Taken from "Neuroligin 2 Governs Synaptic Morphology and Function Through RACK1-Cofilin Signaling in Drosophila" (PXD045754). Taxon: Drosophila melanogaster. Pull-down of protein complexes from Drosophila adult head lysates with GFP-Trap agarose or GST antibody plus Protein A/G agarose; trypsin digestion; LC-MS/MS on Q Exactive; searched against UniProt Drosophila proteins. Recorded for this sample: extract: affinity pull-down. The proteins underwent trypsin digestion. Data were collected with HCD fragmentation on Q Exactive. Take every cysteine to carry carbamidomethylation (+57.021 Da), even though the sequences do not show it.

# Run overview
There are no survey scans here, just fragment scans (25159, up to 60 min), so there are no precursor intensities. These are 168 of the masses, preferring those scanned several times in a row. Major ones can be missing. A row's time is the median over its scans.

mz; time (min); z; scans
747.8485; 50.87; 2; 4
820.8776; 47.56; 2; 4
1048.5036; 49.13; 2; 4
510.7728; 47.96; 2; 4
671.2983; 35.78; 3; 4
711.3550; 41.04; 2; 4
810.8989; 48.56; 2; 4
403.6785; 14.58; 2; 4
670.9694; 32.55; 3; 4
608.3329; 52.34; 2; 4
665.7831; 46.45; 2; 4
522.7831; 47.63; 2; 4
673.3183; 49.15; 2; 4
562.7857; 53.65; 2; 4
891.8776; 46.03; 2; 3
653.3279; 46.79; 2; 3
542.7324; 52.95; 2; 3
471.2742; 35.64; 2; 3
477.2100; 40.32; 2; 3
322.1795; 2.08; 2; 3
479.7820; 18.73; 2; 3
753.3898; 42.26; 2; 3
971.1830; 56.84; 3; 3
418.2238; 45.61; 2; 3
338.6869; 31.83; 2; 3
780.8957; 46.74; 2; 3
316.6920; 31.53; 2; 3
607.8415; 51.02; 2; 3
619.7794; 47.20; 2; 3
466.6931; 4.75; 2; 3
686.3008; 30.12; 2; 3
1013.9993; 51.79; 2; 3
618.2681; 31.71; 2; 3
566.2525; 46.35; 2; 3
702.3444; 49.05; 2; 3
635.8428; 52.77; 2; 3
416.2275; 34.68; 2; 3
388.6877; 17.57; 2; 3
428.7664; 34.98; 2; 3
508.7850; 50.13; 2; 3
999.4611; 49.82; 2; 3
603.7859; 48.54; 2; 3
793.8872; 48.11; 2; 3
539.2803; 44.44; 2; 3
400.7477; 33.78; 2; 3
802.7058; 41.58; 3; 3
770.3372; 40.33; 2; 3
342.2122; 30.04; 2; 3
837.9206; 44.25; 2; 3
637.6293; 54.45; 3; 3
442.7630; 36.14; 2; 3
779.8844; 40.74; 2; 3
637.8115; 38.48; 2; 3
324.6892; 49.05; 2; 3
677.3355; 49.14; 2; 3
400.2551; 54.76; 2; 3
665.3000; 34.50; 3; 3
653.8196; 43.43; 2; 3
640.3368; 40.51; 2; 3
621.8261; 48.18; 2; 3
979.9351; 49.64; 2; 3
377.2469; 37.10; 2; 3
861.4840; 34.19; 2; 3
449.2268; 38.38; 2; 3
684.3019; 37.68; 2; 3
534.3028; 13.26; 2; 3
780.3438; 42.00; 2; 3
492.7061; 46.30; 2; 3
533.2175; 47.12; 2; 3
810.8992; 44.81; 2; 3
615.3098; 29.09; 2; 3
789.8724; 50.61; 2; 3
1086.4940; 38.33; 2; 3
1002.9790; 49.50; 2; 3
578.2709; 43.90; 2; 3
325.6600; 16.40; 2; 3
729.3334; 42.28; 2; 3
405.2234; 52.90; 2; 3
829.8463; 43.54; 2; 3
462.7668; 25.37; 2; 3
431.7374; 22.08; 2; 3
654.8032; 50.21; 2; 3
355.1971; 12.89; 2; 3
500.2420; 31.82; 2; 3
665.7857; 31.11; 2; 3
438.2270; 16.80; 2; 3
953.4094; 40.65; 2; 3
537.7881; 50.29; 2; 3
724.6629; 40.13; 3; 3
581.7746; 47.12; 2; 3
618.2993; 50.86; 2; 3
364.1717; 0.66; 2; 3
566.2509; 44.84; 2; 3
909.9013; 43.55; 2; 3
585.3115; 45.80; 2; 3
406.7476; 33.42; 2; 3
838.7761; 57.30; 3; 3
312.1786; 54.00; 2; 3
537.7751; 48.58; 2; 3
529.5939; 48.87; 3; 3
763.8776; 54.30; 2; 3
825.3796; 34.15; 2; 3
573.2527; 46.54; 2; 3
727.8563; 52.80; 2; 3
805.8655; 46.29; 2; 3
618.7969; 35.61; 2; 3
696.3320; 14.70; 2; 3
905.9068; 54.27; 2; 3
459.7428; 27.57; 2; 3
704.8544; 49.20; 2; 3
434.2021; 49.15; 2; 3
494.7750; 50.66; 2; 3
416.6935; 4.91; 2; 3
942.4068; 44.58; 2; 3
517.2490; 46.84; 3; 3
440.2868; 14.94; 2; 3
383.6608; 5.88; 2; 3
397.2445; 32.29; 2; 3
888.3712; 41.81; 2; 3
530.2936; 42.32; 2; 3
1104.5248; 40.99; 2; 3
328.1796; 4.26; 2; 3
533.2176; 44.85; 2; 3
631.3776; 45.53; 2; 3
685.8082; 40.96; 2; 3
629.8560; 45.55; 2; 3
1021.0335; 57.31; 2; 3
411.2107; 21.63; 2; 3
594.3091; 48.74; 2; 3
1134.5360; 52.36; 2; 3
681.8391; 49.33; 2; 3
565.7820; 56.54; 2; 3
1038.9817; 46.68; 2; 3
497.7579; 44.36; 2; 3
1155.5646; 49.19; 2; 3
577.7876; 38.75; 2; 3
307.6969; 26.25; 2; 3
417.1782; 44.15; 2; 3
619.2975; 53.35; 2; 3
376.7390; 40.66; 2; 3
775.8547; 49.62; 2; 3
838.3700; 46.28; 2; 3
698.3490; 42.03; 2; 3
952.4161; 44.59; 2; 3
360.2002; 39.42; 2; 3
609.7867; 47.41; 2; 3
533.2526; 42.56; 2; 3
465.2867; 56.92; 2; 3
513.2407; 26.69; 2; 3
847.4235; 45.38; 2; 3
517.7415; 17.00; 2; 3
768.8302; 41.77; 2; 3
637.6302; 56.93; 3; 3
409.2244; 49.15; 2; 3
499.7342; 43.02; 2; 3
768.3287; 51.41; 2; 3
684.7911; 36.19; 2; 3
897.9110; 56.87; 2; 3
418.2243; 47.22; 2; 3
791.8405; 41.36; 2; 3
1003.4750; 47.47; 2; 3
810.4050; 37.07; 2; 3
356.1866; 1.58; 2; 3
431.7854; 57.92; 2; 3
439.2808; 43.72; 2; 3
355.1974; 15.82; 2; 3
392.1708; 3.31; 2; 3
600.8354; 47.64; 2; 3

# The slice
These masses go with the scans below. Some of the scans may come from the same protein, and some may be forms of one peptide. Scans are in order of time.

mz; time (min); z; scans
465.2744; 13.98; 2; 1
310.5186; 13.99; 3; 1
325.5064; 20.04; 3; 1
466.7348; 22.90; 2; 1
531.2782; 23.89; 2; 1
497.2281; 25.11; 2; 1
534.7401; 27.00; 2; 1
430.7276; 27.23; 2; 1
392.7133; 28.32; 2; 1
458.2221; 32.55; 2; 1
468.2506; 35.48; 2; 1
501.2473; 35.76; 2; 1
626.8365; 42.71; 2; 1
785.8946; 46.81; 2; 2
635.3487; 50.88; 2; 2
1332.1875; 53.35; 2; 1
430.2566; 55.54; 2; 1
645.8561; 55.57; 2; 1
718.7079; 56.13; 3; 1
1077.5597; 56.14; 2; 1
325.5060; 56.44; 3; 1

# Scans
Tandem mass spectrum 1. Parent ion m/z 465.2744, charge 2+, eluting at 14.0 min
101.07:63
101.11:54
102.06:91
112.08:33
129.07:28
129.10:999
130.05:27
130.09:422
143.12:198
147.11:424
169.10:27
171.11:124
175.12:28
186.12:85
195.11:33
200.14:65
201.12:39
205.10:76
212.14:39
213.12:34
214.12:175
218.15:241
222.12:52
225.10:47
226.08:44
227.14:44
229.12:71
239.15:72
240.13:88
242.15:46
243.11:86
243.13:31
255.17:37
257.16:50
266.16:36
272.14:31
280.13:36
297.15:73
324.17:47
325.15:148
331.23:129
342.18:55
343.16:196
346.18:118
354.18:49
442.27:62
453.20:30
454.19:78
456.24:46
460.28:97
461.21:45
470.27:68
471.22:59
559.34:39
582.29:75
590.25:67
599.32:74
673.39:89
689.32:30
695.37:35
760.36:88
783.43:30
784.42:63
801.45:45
Plausible peptides:
1. KQNVELAK | secure
Source protein: Large ribosomal subunit protein uL4 (RpL4, P09180)
Fragment annotation: immonium Q (101.07) | a1 (101.11) | immonium E (102.06) | y1-H2O (129.10) | y1-NH3 (130.09) | y1 (147.11) | y2-H2O (200.14) | y2-NH3 (201.12) | y2 (218.15) | b2-H2O (239.15) | b2-NH3 (240.13) | b2 (257.16) | NVE-H2O internal (325.15) | y3 (331.23) | QNV internal (342.18) | NVE internal (343.16) | b3-NH3 (354.18) | y4-H2O (442.27) | NVEL internal (456.24) | y4 (460.28) | b4 (470.27) | QNVE internal (471.22) | y5 (559.34) | b5-NH3 (582.29) | b5 (599.32) | y6 (673.39) | b6-NH3 (695.37) | b7 (783.43) | y7-NH3 (784.42) | y7 (801.45)

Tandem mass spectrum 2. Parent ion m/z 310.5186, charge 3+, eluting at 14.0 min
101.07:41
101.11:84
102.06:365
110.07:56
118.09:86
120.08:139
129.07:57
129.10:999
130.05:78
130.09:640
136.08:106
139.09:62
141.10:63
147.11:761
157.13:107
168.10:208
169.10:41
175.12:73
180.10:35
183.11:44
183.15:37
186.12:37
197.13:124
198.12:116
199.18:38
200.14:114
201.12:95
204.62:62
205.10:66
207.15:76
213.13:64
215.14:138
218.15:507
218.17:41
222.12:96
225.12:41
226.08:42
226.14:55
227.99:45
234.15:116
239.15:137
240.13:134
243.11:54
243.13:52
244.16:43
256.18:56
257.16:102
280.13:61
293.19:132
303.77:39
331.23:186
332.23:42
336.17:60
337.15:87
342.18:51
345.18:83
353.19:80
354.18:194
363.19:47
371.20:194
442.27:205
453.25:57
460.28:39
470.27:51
Same neutral mass as scan 1, in a different charge state and at about the same time. Recurring here: that scan's b2, b4, y1, y2, y3 and y4.
Plausible peptides:
1. KQNVELAK | secure
Source protein: Large ribosomal subunit protein uL4 (RpL4, P09180)
Fragment annotation: immonium Q (101.07) | a1 (101.11) | immonium E (102.06) | b2-H2O 2+ (120.08) | y1-H2O (129.10) | y1-NH3 (130.09) | y1 (147.11) | y2-H2O (200.14) | y2-NH3 (201.12) | EL-CO internal (215.14) | y2 (218.15) | EL-H2O internal (225.12) | b2-H2O (239.15) | b2-NH3 (240.13) | QN internal (243.11) | EL internal (243.13) | b2 (257.16) | y3 (331.23) | QNV internal (342.18) | b3-H2O (353.19) | b3-NH3 (354.18) | b3 (371.20) | y4-H2O (442.27) | b4-NH3 (453.25) | y4 (460.28) | b4 (470.27)

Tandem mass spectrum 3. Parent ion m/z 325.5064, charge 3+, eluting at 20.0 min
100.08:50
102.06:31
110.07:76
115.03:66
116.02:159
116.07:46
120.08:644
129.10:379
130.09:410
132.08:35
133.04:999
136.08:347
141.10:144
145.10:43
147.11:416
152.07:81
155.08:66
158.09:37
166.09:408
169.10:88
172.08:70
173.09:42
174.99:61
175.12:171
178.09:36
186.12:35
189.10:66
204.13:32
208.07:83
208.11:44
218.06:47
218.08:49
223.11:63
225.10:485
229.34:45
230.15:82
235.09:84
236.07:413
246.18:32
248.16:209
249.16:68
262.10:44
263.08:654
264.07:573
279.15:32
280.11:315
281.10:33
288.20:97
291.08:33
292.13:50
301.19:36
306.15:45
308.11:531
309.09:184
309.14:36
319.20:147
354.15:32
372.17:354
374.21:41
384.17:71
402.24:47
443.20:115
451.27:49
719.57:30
Plausible peptides:
1. SHFANVATK | secure
Source protein: Large ribosomal subunit protein uL4 (RpL4, P09180)
Fragment annotation: immonium H (110.07) | y2-NH3 2+ (116.07) | immonium F (120.08) | y1-H2O (129.10) | y1-NH3 (130.09) | y1 (147.11) | b2 (225.10) | y2-H2O (230.15) | y2 (248.16) | y3-H2O (301.19) | y3 (319.20) | b3-H2O (354.15) | b3 (372.17) | b4 (443.20)

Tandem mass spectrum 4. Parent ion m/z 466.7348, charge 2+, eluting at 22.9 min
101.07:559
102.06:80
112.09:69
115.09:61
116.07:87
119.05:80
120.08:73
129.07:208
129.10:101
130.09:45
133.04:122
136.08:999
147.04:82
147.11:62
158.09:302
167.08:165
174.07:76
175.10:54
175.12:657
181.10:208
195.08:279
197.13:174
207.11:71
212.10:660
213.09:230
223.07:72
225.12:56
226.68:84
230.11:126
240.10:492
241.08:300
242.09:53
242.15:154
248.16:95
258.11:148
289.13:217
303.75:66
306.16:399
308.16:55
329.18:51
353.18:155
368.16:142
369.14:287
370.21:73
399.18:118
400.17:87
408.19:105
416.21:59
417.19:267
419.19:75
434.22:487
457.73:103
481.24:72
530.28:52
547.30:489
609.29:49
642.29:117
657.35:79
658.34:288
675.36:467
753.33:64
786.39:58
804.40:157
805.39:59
Plausible peptides:
1. QEQLQMR | secure
Source protein: Fat-body protein 1 (Fbp1, Q04691)
Fragment annotation: a1 (101.07) | immonium E (102.06) | immonium R-NH3 (112.09) | y1-NH3 (158.09) | y1 (175.12) | a2 (230.11) | b2-H2O (240.10) | b2-NH3 (241.08) | QL internal (242.15) | b2 (258.11) | y2-NH3 (289.13) | y2 (306.16) | b3-H2O (368.16) | b3-NH3 (369.14) | QLQ internal (370.21) | y3-H2O (416.21) | y3-NH3 (417.19) | y3 (434.22) | precursor-H2O 2+ (457.73) | b4-H2O (481.24) | y4-NH3 (530.28) | y4 (547.30) | y5-NH3 (658.34) | y5 (675.36) | y6-H2O (786.39) | y6 (804.40)

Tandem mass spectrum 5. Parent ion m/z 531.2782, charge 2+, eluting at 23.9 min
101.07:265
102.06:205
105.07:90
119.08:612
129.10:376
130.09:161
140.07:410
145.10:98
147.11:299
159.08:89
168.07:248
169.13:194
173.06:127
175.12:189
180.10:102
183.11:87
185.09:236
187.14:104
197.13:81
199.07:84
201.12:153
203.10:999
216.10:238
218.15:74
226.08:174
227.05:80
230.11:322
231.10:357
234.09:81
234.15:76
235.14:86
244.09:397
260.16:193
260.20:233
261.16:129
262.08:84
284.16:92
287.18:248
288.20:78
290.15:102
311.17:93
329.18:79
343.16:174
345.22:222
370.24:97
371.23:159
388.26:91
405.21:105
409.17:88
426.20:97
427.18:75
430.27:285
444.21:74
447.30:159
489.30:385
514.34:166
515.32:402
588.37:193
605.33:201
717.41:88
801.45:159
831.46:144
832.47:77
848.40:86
Plausible peptides:
1. TENEVTQLK | secure
Source protein: LD44267p (Dmel\CG1105, Q9VI53)
Fragment annotation: immonium Q (101.07) | immonium E (102.06) | y1-H2O (129.10) | y1-NH3 (130.09) | y1 (147.11) | a2 (203.10) | b2 (231.10) | y2 (260.20) | VTQ-H2O internal (311.17) | VTQ internal (329.18) | NEV internal (343.16) | y3-H2O (370.24) | y3-NH3 (371.23) | y3 (388.26) | NEVT internal (444.21) | y4 (489.30) | y5 (588.37) | y6 (717.41) | y7 (831.46)

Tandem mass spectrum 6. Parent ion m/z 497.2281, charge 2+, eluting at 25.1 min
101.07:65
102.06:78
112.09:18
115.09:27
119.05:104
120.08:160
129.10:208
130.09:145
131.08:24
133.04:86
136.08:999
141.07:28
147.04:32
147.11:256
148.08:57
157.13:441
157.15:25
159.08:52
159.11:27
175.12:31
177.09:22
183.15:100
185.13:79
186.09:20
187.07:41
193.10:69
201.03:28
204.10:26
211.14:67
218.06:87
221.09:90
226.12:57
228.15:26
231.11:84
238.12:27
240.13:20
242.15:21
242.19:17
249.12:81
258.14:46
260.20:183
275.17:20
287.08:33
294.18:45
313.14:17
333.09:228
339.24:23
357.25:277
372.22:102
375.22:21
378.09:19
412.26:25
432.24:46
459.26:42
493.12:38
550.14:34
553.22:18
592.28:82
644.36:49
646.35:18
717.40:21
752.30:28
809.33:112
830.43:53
Plausible peptides:
1. ALGCCGDLK | secure
Source protein: Puromycin-sensitive aminopeptidase (Psa-RC, E8NH92)
Fragment annotation: y1-H2O (129.10) | y1-NH3 (130.09) | immonium C(cam) (133.04) | y1 (147.11) | a2 (157.13) | b2 (185.13) | b3 (242.15) | y2-H2O (242.19) | y2 (260.20) | CGD internal (333.09) | y3 (375.22) | GCC internal (378.09) | y4 (432.24) | CCGD internal (493.12) | y5 (592.28) | y6 (752.30) | y7 (809.33)

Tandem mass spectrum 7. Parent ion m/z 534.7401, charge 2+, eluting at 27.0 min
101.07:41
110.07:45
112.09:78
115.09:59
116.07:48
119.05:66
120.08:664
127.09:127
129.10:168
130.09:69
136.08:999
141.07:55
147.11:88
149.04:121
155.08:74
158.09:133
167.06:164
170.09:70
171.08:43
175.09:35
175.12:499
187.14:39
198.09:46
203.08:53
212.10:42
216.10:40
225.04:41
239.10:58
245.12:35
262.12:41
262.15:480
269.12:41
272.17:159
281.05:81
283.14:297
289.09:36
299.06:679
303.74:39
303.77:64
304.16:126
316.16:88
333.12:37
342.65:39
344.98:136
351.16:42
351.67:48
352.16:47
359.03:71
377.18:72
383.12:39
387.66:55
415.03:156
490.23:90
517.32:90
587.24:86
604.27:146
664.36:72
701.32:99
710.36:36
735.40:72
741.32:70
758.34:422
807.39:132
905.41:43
Plausible peptides:
1. YFGPNGEER | secure
Source protein: Puromycin-sensitive aminopeptidase (Psa-RC, E8NH92)
Fragment annotation: immonium R-NH3 (112.09) | immonium F (120.08) | GP-CO internal (127.09) | immonium Y (136.08) | GP internal (155.08) | y1-NH3 (158.09) | y1 (175.12) | PN internal (212.10) | GPN internal (269.12) | a2 (283.14) | y2 (304.16) | y6-NH3 2+ (342.65) | y6 2+ (351.16) | y4 (490.23) | y5-NH3 (587.24) | y5 (604.27) | y6 (701.32) | y7-NH3 (741.32) | y7 (758.34) | y8 (905.41)

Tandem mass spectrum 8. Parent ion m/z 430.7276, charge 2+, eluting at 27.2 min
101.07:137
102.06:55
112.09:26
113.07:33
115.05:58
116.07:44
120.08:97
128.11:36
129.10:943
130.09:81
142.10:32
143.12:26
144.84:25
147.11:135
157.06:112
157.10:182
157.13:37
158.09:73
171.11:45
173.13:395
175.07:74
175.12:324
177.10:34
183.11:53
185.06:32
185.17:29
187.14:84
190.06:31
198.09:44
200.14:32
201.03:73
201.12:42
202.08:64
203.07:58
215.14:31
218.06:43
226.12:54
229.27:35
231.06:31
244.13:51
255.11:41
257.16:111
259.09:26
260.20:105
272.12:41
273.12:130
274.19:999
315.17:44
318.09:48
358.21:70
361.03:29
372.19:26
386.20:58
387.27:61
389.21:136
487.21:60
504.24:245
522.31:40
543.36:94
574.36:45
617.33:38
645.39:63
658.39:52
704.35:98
Plausible peptides:
1. SDDGVLVR | probable
Source protein: Puromycin-sensitive aminopeptidase (Psa-RC, E8NH92)
Fragment annotation: immonium R-NH3 (112.09) | y1-NH3 (158.09) | a2 (175.07) | y1 (175.12) | b2-H2O (185.06) | b2 (203.07) | y2-NH3 (257.16) | DGV internal (272.12) | y2 (274.19) | b3 (318.09) | y3 (387.27) | y5 (543.36) | y6 (658.39)

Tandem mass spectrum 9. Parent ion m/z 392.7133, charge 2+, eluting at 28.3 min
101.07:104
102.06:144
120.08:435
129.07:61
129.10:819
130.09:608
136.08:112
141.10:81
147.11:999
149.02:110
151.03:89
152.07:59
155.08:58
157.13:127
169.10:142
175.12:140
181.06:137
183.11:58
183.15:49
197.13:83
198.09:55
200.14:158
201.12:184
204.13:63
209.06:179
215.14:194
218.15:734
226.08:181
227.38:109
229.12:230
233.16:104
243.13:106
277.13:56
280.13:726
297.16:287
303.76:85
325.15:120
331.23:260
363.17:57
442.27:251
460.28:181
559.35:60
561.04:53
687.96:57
Compared with scan 2, the neutral mass is about 145.12 Da lighter. Recurring here: that scan's y1, y2, y3 and y4. Shifted by that mass: scan 2's b3 to 226.08 (b2 here), b4 to 325.15 (b3 here).
Plausible peptides:
1. (-17.03)-QNVELAK | secure
Source protein: Large ribosomal subunit protein uL4 (RpL4, P09180)
Fragment annotation: immonium Q (101.07) | immonium E (102.06) | y1-H2O (129.10) | y1-NH3 (130.09) | y1 (147.11) | a2 (198.09) | y2-H2O (200.14) | y2-NH3 (201.12) | b2-NH3 (209.06) | EL-CO internal (215.14) | y2 (218.15) | b2 (226.08) | VE internal (229.12) | EL internal (243.13) | a3 (297.16) | b3 (325.15) | y3 (331.23) | y4-H2O (442.27) | y4 (460.28)

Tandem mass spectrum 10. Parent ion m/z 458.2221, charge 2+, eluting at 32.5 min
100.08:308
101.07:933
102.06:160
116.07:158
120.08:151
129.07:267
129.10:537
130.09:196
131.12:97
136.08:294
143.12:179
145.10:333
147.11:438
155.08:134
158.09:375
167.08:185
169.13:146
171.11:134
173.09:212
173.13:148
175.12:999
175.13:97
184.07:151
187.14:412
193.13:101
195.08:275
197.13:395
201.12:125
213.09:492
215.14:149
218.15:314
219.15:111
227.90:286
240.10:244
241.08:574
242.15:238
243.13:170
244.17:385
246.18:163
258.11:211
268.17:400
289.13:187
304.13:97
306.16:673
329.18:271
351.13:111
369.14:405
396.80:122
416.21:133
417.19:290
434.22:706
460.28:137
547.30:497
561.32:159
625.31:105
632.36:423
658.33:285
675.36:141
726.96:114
Compared with scan 4, this peptide measures about 17.03 Da lighter. Recurring here: that scan's y1, y2, y3, y4 and y5. Shifted by that mass: that scan's b2 to 241.08.
Plausible peptides:
1. (-17.03)-QEQLQMR | secure
Source protein: Fat-body protein 1 (Fbp1, Q04691)
Fragment annotation: immonium Q (101.07) | immonium E (102.06) | y1-NH3 (158.09) | y1 (175.12) | a2 (213.09) | b2 (241.08) | y2-NH3 (289.13) | y2 (306.16) | b3-H2O (351.13) | b3 (369.14) | y3-H2O (416.21) | y3-NH3 (417.19) | y3 (434.22) | y4 (547.30) | y5-NH3 (658.33) | y5 (675.36)

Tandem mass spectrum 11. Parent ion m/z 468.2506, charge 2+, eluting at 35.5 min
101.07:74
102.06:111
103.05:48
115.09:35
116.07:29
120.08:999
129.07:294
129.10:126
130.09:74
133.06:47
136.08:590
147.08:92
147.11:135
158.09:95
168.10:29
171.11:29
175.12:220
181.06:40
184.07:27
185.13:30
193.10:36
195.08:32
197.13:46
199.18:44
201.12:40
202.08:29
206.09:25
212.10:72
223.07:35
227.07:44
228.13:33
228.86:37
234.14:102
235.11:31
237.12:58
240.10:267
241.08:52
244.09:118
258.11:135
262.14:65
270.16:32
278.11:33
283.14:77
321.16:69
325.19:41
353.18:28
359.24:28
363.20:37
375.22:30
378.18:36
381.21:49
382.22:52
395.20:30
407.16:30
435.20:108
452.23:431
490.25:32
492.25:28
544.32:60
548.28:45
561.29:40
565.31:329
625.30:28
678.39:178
Plausible peptides:
1. EQILGGYR | secure
Source protein: Fat-body protein 1 (Fbp1, Q04691)
Fragment annotation: immonium Q (101.07) | a1 (102.06) | immonium Y (136.08) | y1-NH3 (158.09) | LG internal (171.11) | y1 (175.12) | LGG internal (228.13) | b2-H2O (240.10) | b2-NH3 (241.08) | b2 (258.11) | GGY internal (278.11) | y2-NH3 (321.16) | b3-H2O (353.18) | y3-NH3 (378.18) | y3 (395.20) | y4-NH3 (435.20) | y4 (452.23) | y5-NH3 (548.28) | y5 (565.31) | y6 (678.39)

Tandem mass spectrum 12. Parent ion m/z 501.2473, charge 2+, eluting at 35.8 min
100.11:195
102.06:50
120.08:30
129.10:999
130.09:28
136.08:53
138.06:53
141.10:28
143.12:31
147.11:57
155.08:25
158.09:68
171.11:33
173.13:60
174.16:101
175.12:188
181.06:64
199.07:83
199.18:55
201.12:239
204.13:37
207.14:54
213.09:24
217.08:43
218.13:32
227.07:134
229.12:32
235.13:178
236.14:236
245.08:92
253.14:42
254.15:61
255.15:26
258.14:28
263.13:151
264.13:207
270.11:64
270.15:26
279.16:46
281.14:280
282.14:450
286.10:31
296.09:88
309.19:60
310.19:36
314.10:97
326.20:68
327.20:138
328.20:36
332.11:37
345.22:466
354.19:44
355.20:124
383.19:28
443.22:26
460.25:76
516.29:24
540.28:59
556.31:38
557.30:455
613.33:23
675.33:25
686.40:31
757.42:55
Plausible peptides:
1. EDSLPDGLR | secure
Source protein: Puromycin-sensitive aminopeptidase (Psa-RC, E8NH92)
Fragment annotation: a1 (102.06) | y1-NH3 (158.09) | y1 (175.12) | a2 (217.08) | b2-H2O (227.07) | b2 (245.08) | PDG internal (270.11) | y5 2+ (279.16) | b3-H2O (314.10) | y3-NH3 (328.20) | b3 (332.11) | y3 (345.22) | LPDG internal (383.19) | y4-NH3 (443.22) | y4 (460.25) | y5-NH3 (540.28) | y5 (557.30) | y7 (757.42)

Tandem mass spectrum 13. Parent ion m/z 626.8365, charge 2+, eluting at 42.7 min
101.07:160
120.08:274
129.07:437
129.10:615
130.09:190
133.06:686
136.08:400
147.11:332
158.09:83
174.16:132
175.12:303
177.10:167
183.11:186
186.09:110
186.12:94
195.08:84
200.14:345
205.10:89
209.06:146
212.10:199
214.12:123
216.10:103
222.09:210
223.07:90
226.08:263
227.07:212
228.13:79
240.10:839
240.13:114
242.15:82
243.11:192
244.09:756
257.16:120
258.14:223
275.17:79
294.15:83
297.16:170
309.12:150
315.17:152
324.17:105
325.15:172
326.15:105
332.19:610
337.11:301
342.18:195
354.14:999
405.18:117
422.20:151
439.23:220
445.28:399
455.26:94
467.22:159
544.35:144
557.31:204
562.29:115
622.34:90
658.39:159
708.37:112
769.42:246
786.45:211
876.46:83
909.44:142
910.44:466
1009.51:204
Plausible peptides:
1. (-17.03)-QQNIQNVLGQK | secure
Source protein: Fat-body protein 1 (Fbp1, Q04691)
Fragment annotation: immonium Q (101.07) | y1-H2O (129.10) | y1-NH3 (130.09) | y1 (147.11) | a2 (212.10) | b2-H2O (222.09) | b2-NH3 (223.07) | b2 (240.10) | y2-H2O (257.16) | y2-NH3 (258.14) | y2 (275.17) | y3-NH3 (315.17) | a3 (326.15) | y3 (332.19) | b3-NH3 (337.11) | QNV internal (342.18) | b3 (354.14) | a4 (439.23) | y4 (445.28) | IQNV internal (455.26) | b4 (467.22) | y5 (544.35) | y6 (658.39) | y7-NH3 (769.42) | y7 (786.45)

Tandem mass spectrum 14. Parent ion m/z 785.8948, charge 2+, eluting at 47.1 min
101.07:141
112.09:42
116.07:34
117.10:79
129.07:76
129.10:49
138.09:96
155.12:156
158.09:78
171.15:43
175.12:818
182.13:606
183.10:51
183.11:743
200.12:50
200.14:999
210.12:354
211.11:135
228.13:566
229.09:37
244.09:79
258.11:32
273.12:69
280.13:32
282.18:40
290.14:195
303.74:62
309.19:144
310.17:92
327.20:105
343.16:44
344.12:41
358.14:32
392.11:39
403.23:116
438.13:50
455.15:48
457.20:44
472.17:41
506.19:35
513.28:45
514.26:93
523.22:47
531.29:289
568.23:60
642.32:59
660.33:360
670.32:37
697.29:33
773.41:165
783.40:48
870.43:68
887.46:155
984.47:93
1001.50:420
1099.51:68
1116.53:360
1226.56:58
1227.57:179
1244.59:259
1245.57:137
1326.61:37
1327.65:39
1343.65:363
Plausible peptides:
1. QVVQDNNIEQIDR | secure
Source protein: Fat-body protein 1 (Fbp1, Q04691)
Fragment annotation: a1 (101.07) | immonium R-NH3 (112.09) | y1-NH3 (158.09) | y1 (175.12) | a2 (200.14) | b2-H2O (210.12) | b2-NH3 (211.11) | b2 (228.13) | NN internal (229.09) | QD internal (244.09) | EQ internal (258.11) | y2-NH3 (273.12) | y2 (290.14) | b3-H2O (309.19) | b3-NH3 (310.17) | b3 (327.20) | VQD internal (343.16) | DNN internal (344.12) | QDN internal (358.14) | y3 (403.23) | VQDN internal (457.20) | QDNN internal (472.17) | y4-H2O (513.28) | y4-NH3 (514.26) | y4 (531.29) | y5-H2O (642.32) | y5 (660.33) | y6 (773.41) | y7-NH3 (870.43) | y7 (887.46) | y8-NH3 (984.47) | y8 (1001.50) | y9 (1116.53) | y10-NH3 (1227.57) | y10 (1244.59) | y11 (1343.65)

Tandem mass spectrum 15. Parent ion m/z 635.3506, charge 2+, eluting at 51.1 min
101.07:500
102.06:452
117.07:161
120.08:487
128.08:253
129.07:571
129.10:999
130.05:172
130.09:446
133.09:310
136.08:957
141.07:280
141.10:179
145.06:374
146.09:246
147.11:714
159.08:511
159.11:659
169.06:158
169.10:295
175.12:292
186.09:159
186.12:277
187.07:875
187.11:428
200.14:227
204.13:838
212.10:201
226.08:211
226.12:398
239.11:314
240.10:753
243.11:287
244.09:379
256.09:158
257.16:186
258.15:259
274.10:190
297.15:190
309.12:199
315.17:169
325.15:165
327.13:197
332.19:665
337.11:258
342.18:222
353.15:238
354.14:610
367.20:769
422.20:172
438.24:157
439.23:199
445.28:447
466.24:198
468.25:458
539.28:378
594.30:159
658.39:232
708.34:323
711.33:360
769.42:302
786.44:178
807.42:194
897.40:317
Compared with scan 13, the neutral mass is about 17.03 Da heavier. The peaks in common include that scan's y1, y3, y4, y6 and y7.
Plausible peptides:
1. QQNIQNVLGQK | secure
Source protein: Fat-body protein 1 (Fbp1, Q04691)
Fragment annotation: a1 (101.07) | y1-H2O (129.10) | y1-NH3 (130.09) | y1 (147.11) | b2-H2O (239.11) | b2-NH3 (240.10) | y2-H2O (257.16) | y2-NH3 (258.15) | y3-NH3 (315.17) | y3 (332.19) | QNV internal (342.18) | b3-H2O (353.15) | b3-NH3 (354.14) | y4 (445.28) | b4-H2O (466.24) | b5-H2O (594.30) | y6 (658.39) | b6-H2O (708.34) | y7-NH3 (769.42) | y7 (786.44)

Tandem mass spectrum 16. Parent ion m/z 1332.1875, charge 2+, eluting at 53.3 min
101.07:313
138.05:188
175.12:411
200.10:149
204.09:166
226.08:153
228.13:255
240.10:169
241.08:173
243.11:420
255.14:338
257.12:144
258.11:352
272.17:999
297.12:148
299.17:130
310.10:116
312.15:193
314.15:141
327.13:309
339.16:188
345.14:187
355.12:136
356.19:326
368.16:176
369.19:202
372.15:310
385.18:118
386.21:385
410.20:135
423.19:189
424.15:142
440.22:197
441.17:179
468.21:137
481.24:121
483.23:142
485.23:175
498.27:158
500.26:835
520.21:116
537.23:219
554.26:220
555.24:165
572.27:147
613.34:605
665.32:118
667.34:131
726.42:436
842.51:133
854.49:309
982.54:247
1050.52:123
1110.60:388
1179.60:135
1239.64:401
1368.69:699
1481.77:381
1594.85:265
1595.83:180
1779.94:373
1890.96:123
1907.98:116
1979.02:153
Plausible peptides:
1. LNQESIAQGQLIEEQQQLINNPR | secure
Source protein: Fat-body protein 1 (Fbp1, Q04691)
Fragment annotation: immonium Q (101.07) | y1 (175.12) | AQ internal (200.10) | b2 (228.13) | QE-H2O internal (240.10) | NQ internal (243.11) | y2-NH3 (255.14) | QQ internal (257.12) | QE internal (258.11) | y2 (272.17) | GQL internal (299.17) | QGQ internal (314.15) | QES-H2O internal (327.13) | b3-NH3 (339.16) | QES internal (345.14) | b3 (356.19) | y3-NH3 (369.19) | NQE internal (372.15) | QQQ internal (385.18) | y3 (386.21) | b4-NH3 (468.21) | y4-NH3 (483.23) | b4 (485.23) | QQQL internal (498.27) | y4 (500.26) | b5-H2O (554.26) | b5-NH3 (555.24) | b5 (572.27) | y5 (613.34) | b6-H2O (667.34) | y6 (726.42) | y7 (854.49) | y8 (982.54) | y9 (1110.60) | y10 (1239.64) | y11 (1368.69) | y12 (1481.77) | y13 (1594.85) | y15 (1779.94) | y16-NH3 (1890.96) | y16 (1907.98) | y17 (1979.02)

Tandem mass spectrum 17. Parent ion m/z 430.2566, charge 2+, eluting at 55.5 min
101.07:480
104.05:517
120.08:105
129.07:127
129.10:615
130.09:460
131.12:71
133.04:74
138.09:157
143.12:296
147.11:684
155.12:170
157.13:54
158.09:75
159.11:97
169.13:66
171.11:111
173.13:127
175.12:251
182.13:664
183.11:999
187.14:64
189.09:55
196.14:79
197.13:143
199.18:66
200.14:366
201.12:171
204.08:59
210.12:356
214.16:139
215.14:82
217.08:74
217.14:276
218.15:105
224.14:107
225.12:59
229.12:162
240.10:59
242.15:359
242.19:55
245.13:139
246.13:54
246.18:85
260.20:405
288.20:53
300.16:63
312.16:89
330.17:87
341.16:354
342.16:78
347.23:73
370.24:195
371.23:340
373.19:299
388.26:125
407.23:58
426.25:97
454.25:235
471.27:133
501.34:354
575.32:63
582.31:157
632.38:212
Plausible peptides:
1. QVMLQLK | secure
Source protein: Fat-body protein 1 (Fbp1, Q04691)
Fragment annotation: a1 (101.07) | immonium M (104.05) | y1-H2O (129.10) | y1-NH3 (130.09) | y1 (147.11) | a2 (200.14) | b2-H2O (210.12) | y2-H2O (242.19) | y2 (260.20) | b3-H2O (341.16) | y3-H2O (370.24) | y3-NH3 (371.23) | MLQ internal (373.19) | y3 (388.26) | b4-H2O (454.25) | y4 (501.34) | b5-H2O (582.31) | y5 (632.38)

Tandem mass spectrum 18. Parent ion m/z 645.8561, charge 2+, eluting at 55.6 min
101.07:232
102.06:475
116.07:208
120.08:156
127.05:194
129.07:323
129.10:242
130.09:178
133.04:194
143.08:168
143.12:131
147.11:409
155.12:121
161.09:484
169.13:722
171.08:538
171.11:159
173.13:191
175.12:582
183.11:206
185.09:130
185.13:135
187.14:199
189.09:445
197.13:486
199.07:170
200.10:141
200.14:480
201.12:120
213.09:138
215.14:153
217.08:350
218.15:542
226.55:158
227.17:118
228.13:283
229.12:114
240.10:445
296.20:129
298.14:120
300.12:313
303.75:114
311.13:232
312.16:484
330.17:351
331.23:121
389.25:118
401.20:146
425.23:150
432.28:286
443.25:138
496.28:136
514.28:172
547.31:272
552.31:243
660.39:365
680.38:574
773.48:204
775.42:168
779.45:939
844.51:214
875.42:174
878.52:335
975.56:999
Plausible peptides:
1. LSDPVVQYTLR | secure
Source protein: Fat-body protein 1 (Fbp1, Q04691)
Fragment annotation: immonium Q (101.07) | a2 (173.13) | y1 (175.12) | b2-H2O (183.11) | b2 (201.12) | PVV internal (296.20) | b3-H2O (298.14) | SDP internal (300.12) | DPV internal (312.16) | y3 (389.25) | y4 (552.31) | y5 (680.38) | y6 (779.45) | y7 (878.52) | y8 (975.56)
Probable co-eluting peptide: TSEQALLDTIAK/2 at m/z 645.35, with y1 (147.11) | b2 (189.09) | y2 (218.15) | y3 (331.23) | y4 (432.28) | y5 (547.31) | y6 (660.39) | y7 (773.48) | y8 (844.51)

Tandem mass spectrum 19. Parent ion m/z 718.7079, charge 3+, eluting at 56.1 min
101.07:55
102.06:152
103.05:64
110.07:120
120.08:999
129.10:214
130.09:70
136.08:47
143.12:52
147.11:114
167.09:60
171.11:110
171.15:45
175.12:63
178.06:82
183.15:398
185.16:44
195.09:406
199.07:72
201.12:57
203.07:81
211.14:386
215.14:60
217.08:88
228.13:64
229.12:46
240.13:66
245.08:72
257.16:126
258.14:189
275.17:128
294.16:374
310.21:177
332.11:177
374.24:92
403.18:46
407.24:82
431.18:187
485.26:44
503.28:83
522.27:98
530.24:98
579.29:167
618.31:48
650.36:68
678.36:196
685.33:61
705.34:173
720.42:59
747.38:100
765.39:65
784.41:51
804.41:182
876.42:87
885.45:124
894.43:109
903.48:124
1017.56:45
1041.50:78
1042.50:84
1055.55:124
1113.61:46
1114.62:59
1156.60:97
Plausible peptides:
1. GHVIDGVSEFPLVVSDEVQK | secure
Source protein: Large ribosomal subunit protein uL4 (RpL4, P09180)
Fragment annotation: immonium Q (101.07) | immonium E (102.06) | immonium H (110.07) | immonium F (120.08) | y1-H2O (129.10) | y1-NH3 (130.09) | y1 (147.11) | a2 (167.09) | PL-CO internal (183.15) | b2 (195.09) | SE-H2O internal (199.07) | ID-CO internal (201.12) | SD internal (203.07) | PL internal (211.14) | SE internal (217.08) | VQ internal (228.13) | ID internal (229.12) | DE internal (245.08) | y2-H2O (257.16) | y2-NH3 (258.14) | y2 (275.17) | b3 (294.16) | PLV internal (310.21) | SDE internal (332.11) | y3 (374.24) | b4 (407.24) | VSDE internal (431.18) | y4 (503.28) | b5 (522.27) | b6 (579.29) | y5 (618.31) | a7 (650.36) | b7 (678.36) | y6 (705.34) | b8-H2O (747.38) | b8 (765.39) | y7 (804.41) | b9-H2O (876.42) | b9 (894.43) | y8 (903.48) | b10 (1041.50) | b10 isotope (1042.50) | y10 (1113.61) | y10 isotope (1114.62)

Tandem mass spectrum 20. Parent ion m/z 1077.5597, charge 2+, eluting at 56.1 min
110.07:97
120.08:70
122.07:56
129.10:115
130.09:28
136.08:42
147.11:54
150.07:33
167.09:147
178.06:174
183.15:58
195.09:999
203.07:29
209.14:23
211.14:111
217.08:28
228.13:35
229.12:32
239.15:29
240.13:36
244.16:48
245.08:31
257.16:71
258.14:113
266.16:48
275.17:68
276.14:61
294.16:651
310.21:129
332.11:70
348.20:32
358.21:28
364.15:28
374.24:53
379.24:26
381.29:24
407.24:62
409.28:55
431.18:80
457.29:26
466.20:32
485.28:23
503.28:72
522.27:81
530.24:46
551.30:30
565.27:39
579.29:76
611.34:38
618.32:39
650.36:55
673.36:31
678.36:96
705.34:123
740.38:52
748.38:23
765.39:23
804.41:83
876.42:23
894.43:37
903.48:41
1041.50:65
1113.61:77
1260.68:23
Same neutral mass as scan 19, in a different charge state and at about the same time. The peaks in common include that scan's y2, y3, y4, y5, y6, y7, y8 and y10.
Plausible peptides:
1. GHVIDGVSEFPLVVSDEVQK | secure
Source protein: Large ribosomal subunit protein uL4 (RpL4, P09180)
Fragment annotation: immonium H (110.07) | immonium F (120.08) | y1-H2O (129.10) | y1-NH3 (130.09) | y1 (147.11) | a2 (167.09) | PL-CO internal (183.15) | b2 (195.09) | SD internal (203.07) | PL internal (211.14) | SE internal (217.08) | VQ internal (228.13) | ID internal (229.12) | DE internal (245.08) | y2-H2O (257.16) | y2-NH3 (258.14) | a3 (266.16) | y2 (275.17) | b3-H2O (276.14) | b3 (294.16) | PLV internal (310.21) | SDE internal (332.11) | FPL internal (358.21) | SEF internal (364.15) | y3 (374.24) | a4 (379.24) | b4 (407.24) | PLVV internal (409.28) | VSDE internal (431.18) | y4 (503.28) | b5 (522.27) | a6 (551.30) | b6 (579.29) | PLVVSD internal (611.34) | y5 (618.32) | a7 (650.36) | b7 (678.36) | y6 (705.34) | b8 (765.39) | y7 (804.41) | b9-H2O (876.42) | b9 (894.43) | y8 (903.48) | b10 (1041.50) | y10 (1113.61) | y11 (1260.68)

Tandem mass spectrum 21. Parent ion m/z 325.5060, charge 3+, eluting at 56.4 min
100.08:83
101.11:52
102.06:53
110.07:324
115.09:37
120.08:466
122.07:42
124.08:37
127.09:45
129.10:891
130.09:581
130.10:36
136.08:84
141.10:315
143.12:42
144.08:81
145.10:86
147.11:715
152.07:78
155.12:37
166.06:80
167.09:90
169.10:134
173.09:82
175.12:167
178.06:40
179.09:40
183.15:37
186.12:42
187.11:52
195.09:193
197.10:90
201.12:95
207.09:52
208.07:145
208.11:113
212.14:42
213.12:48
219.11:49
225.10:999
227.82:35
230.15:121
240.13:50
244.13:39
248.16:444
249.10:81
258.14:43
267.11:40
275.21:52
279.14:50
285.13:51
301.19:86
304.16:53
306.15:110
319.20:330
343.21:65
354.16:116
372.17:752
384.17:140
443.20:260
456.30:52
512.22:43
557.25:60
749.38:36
The same precursor as scan 3, but 36 min later. Shared peaks include that scan's b2, b3, b4, y1, y2 and y3.
Plausible peptides:
1. SHFANVATK | secure
Source protein: Large ribosomal subunit protein uL4 (RpL4, P09180)
Fragment annotation: immonium K (101.11) | immonium H (110.07) | immonium F (120.08) | y1-H2O (129.10) | y1-NH3 (130.09) | AT-CO internal (145.10) | y1 (147.11) | AT internal (173.09) | a2 (197.10) | y4-NH3 2+ (201.12) | b2-H2O (207.09) | FA internal (219.11) | b2 (225.10) | y2-H2O (230.15) | y2 (248.16) | y5-NH3 2+ (258.14) | HF internal (285.13) | y3-H2O (301.19) | y3 (319.20) | b3-H2O (354.16) | b3 (372.17) | b4 (443.20) | b5 (557.25)

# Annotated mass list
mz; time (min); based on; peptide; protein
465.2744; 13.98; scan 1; KQNVELAK; RpL4
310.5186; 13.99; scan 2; KQNVELAK; RpL4
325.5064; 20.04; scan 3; SHFANVATK; RpL4
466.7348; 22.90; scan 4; QEQLQMR; Fbp1
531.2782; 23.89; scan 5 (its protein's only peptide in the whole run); TENEVTQLK; LD44267p (Q9VI53) (rests on one peptide)
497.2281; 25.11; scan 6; ALGCCGDLK; Psa-RC
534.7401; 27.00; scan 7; YFGPNGEER; Psa-RC
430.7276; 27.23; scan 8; SDDGVLVR; Psa-RC
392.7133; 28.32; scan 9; (-17.03)-QNVELAK; RpL4
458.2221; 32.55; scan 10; (-17.03)-QEQLQMR; Fbp1
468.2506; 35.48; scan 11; EQILGGYR; Fbp1
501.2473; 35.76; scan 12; EDSLPDGLR; Psa-RC
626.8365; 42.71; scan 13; (-17.03)-QQNIQNVLGQK; Fbp1
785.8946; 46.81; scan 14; QVVQDNNIEQIDR; Fbp1
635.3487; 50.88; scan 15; QQNIQNVLGQK; Fbp1
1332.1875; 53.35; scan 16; LNQESIAQGQLIEEQQQLINNPR; Fbp1
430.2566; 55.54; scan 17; QVMLQLK; Fbp1
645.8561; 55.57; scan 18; LSDPVVQYTLR; Fbp1
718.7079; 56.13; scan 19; GHVIDGVSEFPLVVSDEVQK; RpL4
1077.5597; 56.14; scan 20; GHVIDGVSEFPLVVSDEVQK; RpL4
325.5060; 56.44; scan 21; SHFANVATK; RpL4

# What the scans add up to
- Scans 1, 2, 3, 9, 19, 20 and 21: 4 peptides of Large ribosomal subunit protein uL4 (RpL4, P09180). These scans cover residues 144-163 and 360-376 of its 401 residues.
- Scans 4, 10, 11, 13, 14, 15, 16, 17 and 18: 7 peptides of Fat-body protein 1 (Fbp1, Q04691). These scans cover residues 229-239, 629-651, 735-747, 754-764, 775-789 and 920-926 of its 1029 residues.
- Scans 6, 7, 8 and 12: 4 peptides of Puromycin-sensitive aminopeptidase (Psa-RC, E8NH92). These scans cover residues 329-337, 386-394, 423-430 and 945-953 of its 1075 residues.